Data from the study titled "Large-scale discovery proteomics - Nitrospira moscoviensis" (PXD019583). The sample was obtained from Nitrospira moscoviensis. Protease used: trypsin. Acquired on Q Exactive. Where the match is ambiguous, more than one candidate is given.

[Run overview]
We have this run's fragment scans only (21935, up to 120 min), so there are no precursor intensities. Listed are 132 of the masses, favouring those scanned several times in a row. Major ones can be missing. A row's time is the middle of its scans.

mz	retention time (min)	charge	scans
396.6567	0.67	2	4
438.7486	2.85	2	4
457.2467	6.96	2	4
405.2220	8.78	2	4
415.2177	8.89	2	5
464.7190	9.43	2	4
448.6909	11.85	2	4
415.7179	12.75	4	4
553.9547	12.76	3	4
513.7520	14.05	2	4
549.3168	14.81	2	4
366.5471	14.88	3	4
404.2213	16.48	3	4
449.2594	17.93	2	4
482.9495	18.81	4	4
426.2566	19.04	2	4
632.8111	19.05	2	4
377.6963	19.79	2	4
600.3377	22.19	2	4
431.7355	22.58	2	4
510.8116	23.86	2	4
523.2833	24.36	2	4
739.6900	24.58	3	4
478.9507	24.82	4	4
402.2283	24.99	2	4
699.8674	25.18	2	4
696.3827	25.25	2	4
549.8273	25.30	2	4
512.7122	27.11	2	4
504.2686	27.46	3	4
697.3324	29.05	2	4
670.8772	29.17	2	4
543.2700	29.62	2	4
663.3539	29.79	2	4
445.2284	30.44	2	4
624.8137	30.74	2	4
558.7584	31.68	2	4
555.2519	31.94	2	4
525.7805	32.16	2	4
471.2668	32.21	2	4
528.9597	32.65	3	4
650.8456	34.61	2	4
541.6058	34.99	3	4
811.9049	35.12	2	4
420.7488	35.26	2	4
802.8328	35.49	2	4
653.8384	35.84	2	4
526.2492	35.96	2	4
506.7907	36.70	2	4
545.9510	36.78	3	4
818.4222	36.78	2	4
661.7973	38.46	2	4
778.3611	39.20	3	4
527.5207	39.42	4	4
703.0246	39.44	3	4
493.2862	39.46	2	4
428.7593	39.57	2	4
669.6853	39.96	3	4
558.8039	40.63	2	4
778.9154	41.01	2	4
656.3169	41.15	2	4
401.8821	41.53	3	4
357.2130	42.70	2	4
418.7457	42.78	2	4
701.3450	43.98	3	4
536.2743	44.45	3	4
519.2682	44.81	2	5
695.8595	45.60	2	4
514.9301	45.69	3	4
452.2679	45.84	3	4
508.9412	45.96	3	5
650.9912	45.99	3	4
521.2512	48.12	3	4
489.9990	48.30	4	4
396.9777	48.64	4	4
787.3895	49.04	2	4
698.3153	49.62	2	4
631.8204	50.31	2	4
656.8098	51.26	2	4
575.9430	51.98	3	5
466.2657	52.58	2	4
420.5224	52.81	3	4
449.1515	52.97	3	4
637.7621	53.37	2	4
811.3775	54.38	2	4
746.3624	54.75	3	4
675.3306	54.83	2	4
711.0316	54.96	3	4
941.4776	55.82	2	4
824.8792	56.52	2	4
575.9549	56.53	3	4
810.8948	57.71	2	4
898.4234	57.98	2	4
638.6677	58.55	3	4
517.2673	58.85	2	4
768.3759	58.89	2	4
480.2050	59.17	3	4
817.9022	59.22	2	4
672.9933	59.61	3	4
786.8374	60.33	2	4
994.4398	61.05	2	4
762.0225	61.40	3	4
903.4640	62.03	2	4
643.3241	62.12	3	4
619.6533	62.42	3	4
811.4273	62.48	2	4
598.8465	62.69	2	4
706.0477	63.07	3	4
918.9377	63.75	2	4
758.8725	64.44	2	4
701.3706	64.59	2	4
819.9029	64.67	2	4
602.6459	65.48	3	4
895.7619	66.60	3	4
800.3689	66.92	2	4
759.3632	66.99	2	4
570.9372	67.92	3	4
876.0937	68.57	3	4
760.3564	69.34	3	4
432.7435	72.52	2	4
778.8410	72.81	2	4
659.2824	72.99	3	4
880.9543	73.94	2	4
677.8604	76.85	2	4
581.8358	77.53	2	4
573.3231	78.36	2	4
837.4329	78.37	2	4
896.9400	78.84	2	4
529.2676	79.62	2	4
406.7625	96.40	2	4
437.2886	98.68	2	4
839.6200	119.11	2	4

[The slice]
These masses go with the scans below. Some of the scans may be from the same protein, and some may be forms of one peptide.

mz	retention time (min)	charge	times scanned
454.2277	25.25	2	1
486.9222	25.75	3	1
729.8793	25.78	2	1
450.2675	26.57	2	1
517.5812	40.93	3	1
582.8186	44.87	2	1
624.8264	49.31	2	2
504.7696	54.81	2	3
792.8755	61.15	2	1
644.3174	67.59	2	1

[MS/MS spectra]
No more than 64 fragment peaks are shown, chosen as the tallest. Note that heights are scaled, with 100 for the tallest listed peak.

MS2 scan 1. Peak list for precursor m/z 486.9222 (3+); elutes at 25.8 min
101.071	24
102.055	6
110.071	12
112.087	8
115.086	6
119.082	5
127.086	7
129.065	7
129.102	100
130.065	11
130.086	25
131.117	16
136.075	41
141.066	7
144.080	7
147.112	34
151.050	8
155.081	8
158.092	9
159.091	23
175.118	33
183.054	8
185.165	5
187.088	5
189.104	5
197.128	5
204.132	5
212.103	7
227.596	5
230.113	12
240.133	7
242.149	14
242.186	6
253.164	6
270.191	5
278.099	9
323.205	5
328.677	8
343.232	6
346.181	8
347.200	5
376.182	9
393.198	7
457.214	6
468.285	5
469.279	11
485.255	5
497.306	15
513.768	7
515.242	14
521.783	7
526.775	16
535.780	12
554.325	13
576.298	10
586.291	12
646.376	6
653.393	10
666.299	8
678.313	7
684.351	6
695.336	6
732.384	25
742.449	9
Peaks accounted for: y1 (147.11) | y3 (343.23) | y5 (497.31) | y6 (554.33) | y7 (653.39) | b5 (515.24) | y1-H2O (129.10) | y1-NH3 (130.09) | internal-GPG (212.10) | immonium Q (101.07) | immonium E (102.06) | immonium Y (136.08)
Possible sequences:
1) KADEAYQVGPGPVK, probability 0.99
Protein: Pyruvate carboxylase, subunit A (pycA, A0A0K2GAB2)

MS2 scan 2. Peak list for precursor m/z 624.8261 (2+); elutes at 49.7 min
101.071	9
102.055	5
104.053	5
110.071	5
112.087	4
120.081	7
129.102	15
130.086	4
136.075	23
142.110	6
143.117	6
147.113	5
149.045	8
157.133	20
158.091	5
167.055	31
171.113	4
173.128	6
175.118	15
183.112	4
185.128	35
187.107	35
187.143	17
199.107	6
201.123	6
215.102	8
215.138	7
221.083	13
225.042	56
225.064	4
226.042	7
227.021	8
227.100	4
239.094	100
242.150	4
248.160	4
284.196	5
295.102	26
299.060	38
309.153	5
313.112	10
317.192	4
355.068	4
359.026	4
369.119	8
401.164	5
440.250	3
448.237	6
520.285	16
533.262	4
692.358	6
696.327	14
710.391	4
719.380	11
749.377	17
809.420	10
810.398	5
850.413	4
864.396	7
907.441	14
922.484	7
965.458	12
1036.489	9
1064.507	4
Peaks accounted for: y1 (147.11) | y2 (248.16) | y4 (448.24) | y6 (692.36) | y7 (749.38) | y8 (864.40) | y9 (965.46) | y10 (1064.51) | b2 (185.13) | b3 (284.20) | y1-H2O (129.10) | y1-NH3 (130.09) | a2 (157.13) | immonium E (102.06) | immonium F (120.08)
Possible sequences:
1) LAVTDGPFAETK, probability 0.99
Protein: YCII-related domain-containing protein (NITMOv2_0940, A0A0K2G928)
Probable second peptide in the scan: DVEGMAQPTFR [z=2] - y1 (175.12) | b2 (215.10) | b4 (401.16) | y4 (520.29) | y6 (719.38) | y8 (907.44) | y9 (1036.49)

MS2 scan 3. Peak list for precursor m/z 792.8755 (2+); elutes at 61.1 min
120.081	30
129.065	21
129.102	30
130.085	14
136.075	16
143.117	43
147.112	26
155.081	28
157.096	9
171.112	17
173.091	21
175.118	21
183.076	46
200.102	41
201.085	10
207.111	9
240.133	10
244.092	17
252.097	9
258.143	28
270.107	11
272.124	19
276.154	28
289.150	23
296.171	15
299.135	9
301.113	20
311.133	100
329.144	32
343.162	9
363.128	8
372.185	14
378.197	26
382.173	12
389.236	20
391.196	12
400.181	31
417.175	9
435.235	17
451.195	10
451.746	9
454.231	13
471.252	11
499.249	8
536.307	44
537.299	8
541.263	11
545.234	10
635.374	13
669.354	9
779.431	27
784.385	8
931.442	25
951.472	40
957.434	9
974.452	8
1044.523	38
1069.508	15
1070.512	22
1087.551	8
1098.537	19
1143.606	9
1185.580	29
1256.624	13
Peaks accounted for: y1 (147.11) | y2 (276.15) | y3 (389.24) | y4 (536.31) | y5 (635.37) | y7 (779.43) | y9 (951.47) | y10 (1098.54) | y11 (1185.58) | y12 (1256.62) | b2 (201.09) | b3 (329.14) | b4 (400.18) | y1-H2O (129.10) | y1-NH3 (130.09) | y2-H2O (258.14) | y10-NH3^2+ (541.26) | b2-H2O (183.08) | b3-H2O (311.13) | b4-H2O (382.17) | a2 (173.09) | a4 (372.19) | internal-AQ (200.10) | internal-GSVF (391.20) | immonium F (120.08)
Possible sequences:
1) EAQASFGDGSVFIEK, probability 0.99
Protein: Pyruvate carboxylase, subunit A (pycA, A0A0K2GAB2)

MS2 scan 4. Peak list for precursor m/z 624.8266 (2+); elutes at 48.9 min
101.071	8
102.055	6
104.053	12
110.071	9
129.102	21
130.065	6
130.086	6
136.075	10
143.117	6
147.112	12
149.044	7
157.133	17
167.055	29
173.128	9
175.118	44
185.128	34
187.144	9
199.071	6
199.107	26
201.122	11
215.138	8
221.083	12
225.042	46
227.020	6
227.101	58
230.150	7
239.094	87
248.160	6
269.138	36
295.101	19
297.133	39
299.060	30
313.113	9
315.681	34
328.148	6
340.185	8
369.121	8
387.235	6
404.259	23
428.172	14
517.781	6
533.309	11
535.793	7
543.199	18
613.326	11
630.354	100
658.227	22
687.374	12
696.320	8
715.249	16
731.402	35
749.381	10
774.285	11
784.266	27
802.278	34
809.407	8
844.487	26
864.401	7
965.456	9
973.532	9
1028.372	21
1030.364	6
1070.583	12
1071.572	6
The same precursor as scan 2. Recurring here: scan 2's b2, y1, y2, y7, y8 and y9.
Peaks accounted for: y1 (147.11) | y2 (248.16) | y7 (749.38) | y8 (864.40) | y9 (965.46) | b2 (185.13) | y1-H2O (129.10) | y1-NH3 (130.09) | y2-H2O (230.15) | a2 (157.13) | immonium E (102.06)
Possible sequences:
1) LAVTDGPFAETK, probability 0.90
Protein: YCII-related domain-containing protein (NITMOv2_0940, A0A0K2G928)

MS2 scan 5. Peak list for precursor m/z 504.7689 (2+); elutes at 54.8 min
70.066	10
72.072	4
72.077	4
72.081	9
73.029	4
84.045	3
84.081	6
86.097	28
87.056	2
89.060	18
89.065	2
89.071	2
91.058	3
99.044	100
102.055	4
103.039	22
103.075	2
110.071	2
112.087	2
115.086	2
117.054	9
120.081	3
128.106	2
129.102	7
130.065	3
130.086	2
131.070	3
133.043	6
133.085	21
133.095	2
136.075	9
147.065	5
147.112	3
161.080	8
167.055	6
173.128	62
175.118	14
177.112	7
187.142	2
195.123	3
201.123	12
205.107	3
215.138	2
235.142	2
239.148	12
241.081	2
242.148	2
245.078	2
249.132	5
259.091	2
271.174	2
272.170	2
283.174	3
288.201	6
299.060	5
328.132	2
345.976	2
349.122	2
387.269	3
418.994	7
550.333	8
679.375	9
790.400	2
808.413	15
Peaks accounted for: y1 (175.12) | y2 (288.20) | y3 (387.27) | y4 (550.33) | y5 (679.38) | y6 (808.41) | b2 (201.12) | y2-NH3 (271.17) | y6-H2O (790.40) | a2 (173.13) | immonium V (72.08) | immonium E-H2O (84.05) | immonium L/I (86.10) | immonium E (102.06) | immonium R-NH3 (112.09) | immonium Y (136.08)
Possible sequences:
1) SLEEYVLR, probability 0.99
Protein: Pyruvate carboxylase, subunit A (pycA, A0A0K2GAB2)

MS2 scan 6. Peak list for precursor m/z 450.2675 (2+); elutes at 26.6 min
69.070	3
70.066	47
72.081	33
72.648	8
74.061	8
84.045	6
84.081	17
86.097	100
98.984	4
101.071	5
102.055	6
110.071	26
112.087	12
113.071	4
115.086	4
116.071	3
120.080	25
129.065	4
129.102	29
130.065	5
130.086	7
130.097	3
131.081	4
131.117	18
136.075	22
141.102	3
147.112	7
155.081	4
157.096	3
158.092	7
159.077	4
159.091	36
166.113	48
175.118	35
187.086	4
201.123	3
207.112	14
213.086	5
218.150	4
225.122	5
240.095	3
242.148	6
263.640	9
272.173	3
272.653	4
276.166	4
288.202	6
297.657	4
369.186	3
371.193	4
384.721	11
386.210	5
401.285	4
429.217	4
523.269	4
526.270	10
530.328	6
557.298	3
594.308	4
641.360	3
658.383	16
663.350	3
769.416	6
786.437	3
Peaks accounted for: y1 (175.12) | y2 (288.20) | y3 (401.29) | y4 (530.33) | y5 (658.38) | y6 (786.44) | b2 (242.15) | y1-NH3 (158.09) | y5-NH3 (641.36) | y6-NH3 (769.42) | y6-H2O^2+ (384.72) | b2-NH3 (225.12) | internal-QEI (371.19) | immonium E-H2O (84.05) | immonium L/I (86.10) | immonium Q (101.07) | immonium E (102.06) | immonium R-NH3 (112.09)
Possible sequences:
1) LQQEILR, probability 0.99
Protein: Uncharacterized protein (NITMOv2_3574, A0A0K2GGA4)

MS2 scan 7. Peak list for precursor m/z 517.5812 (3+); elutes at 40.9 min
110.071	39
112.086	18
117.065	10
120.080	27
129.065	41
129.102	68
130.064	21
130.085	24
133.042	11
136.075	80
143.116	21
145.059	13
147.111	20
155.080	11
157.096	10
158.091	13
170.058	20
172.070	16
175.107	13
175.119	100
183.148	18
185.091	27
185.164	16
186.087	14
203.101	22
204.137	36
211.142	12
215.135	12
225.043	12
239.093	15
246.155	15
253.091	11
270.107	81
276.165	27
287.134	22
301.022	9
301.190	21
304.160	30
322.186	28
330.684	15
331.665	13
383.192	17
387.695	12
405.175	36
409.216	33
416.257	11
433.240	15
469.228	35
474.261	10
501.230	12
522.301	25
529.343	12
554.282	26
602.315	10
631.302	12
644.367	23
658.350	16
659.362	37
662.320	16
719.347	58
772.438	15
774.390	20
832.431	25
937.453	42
Peaks accounted for: y1 (175.12) | y2 (246.16) | y3 (409.22) | y4 (522.30) | y5 (659.36) | y6 (774.39) | y6^2+ (387.70) | y7 (937.45) | y7^2+ (469.23) | y9^2+ (554.28) | b2 (129.07) | b3 (186.09) | y11-NH3^2+ (631.30) | a3 (158.09) | immonium H (110.07) | immonium R-NH3 (112.09) | immonium Y (136.08)
Possible sequences:
1) AGGSGNGLYDHLYAR, probability 0.99
Protein: Uncharacterized protein (NITMOv2_3574, A0A0K2GGA4)

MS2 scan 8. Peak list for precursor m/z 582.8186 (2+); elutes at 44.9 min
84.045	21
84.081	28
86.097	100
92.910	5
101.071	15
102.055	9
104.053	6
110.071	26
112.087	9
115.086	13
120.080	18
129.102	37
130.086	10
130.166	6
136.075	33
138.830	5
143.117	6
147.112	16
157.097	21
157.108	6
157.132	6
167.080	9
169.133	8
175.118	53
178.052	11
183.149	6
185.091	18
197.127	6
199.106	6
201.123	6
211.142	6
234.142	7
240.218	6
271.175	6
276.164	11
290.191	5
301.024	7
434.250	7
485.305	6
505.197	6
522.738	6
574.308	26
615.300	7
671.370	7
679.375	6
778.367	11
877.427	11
Peaks accounted for: y1 (175.12) | y5 (679.38) | b5 (615.30) | b6 (778.37) | b7 (877.43) | y1-H2O (157.11) | y2-NH3 (271.18) | precursor-NH3^2+ (574.31) | immonium E-H2O (84.05) | immonium L/I (86.10) | immonium E (102.06) | immonium R-NH3 (112.09) | immonium Y (136.08)
Possible sequences:
1) RSLEEYVLR, probability 0.98
Protein: Pyruvate carboxylase, subunit A (pycA, A0A0K2GAB2)

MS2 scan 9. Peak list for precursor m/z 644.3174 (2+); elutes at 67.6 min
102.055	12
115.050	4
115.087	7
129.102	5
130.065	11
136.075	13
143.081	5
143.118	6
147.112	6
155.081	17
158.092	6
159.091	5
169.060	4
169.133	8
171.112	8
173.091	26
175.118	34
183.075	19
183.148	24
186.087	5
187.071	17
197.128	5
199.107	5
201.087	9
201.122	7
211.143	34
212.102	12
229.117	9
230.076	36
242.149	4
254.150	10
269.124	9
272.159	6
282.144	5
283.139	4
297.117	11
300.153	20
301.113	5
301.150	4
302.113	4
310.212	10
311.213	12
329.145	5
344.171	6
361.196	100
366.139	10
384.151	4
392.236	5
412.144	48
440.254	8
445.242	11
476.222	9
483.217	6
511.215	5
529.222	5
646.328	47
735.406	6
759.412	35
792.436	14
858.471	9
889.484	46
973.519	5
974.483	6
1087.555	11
Peaks accounted for: y1 (175.12) | y2 (361.20) | y3 (476.22) | y5 (646.33) | y6 (759.41) | y7 (858.47) | y8 (973.52) | y10 (1087.56) | b2 (201.09) | b6 (529.22) | y1-NH3 (158.09) | y2-NH3 (344.17) | b2-H2O (183.08) | b4-H2O (297.12) | b5-H2O (412.14) | b6-H2O (511.22) | a1 (102.06) | a2 (173.09) | internal-GG (115.05) | internal-IG-CO (143.12) | internal-IG (171.11) | internal-AGG (186.09) | internal-ID-CO (201.12) | internal-ID (229.12) | internal-GGD (230.08) | internal-AGGD (301.11) | internal-DW (302.11) | internal-GGDV (329.15) | immonium W (159.09)
Possible sequences:
1) EAGGDVIGIDWR, probability 0.99
Protein: Uroporphyrinogen decarboxylase (hemE, A0A0K2G989)

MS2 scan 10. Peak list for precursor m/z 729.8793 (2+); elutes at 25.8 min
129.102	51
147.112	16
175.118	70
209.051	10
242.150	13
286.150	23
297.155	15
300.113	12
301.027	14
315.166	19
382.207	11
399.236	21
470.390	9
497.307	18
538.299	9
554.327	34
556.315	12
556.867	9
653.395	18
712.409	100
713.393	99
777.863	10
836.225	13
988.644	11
The same neutral mass as scan 1, in a different charge state and at about the same time. The peaks in common include that scan's y1, y5, y6 and y7.
Peaks accounted for: y1 (147.11) | y5 (497.31) | y6 (554.33) | y7 (653.40) | b3 (315.17) | y1-H2O (129.10) | b3-H2O (297.16)
Possible sequences:
1) KADEAYQVGPGPVK, probability 0.90
Protein: Pyruvate carboxylase, subunit A (pycA, A0A0K2GAB2)

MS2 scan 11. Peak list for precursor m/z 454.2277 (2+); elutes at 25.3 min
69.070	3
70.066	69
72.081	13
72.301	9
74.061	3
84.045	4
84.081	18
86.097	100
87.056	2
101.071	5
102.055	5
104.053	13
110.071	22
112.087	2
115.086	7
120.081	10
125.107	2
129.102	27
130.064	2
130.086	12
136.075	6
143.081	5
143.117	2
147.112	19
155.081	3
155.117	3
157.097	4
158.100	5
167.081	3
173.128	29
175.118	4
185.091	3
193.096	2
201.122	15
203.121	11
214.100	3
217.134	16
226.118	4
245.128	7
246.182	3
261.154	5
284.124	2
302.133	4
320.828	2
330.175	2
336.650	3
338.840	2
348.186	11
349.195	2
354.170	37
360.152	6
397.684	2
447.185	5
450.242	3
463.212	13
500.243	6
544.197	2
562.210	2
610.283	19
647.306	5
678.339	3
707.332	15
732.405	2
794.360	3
Peaks accounted for: y1 (147.11) | y2 (261.15) | y3 (348.19) | y4 (463.21) | y5 (610.28) | y6 (707.33) | y6^2+ (354.17) | y7 (794.36) | y7^2+ (397.68) | b2 (201.12) | b6 (647.31) | y1-H2O (129.10) | y1-NH3 (130.09) | y3-H2O (330.18) | a2 (173.13) | internal-SP-CO (157.10) | internal-SP-H2O (167.08) | internal-SP (185.09) | internal-PF-CO (217.13) | internal-PF (245.13) | internal-PFD (360.15) | internal-SPFD (447.19) | immonium P (70.07) | immonium K-NH3 (84.08) | immonium L/I (86.10) | immonium N (87.06) | immonium F (120.08)
Possible sequences:
1) ISPFDSNK, probability 0.99
Protein: Peptide chain release factor 2 (prfB, A0A0K2GCL6)

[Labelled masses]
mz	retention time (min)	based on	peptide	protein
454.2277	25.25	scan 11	ISPFDSNK	prfB
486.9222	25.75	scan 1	KADEAYQVGPGPVK	pycA
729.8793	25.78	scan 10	KADEAYQVGPGPVK	pycA
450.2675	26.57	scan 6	LQQEILR	Uncharacterized protein (A0A0K2GGA4)
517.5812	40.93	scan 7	AGGSGNGLYDHLYAR	Uncharacterized protein (A0A0K2GGA4)
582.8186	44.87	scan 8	RSLEEYVLR	pycA
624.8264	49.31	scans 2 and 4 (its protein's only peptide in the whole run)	LAVTDGPFAETK	YCII-related domain-containing protein (A0A0K2G928) (rests on one peptide)
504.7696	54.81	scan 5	SLEEYVLR	pycA
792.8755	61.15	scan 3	EAQASFGDGSVFIEK	pycA
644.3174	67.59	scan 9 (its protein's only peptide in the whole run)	EAGGDVIGIDWR	hemE (rests on one peptide)

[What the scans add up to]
- Scans 1, 3, 5, 8 and 10: 4 peptides of Pyruvate carboxylase, subunit A (pycA, A0A0K2GAB2). These scans cover residues 69-82, 211-225 and 429-437 of its 497 residues.
- Scans 6 and 7: 2 peptides of Uncharacterized protein (NITMOv2_3574, A0A0K2GGA4). These scans cover residues 2-16 and 69-75 of its 87 residues.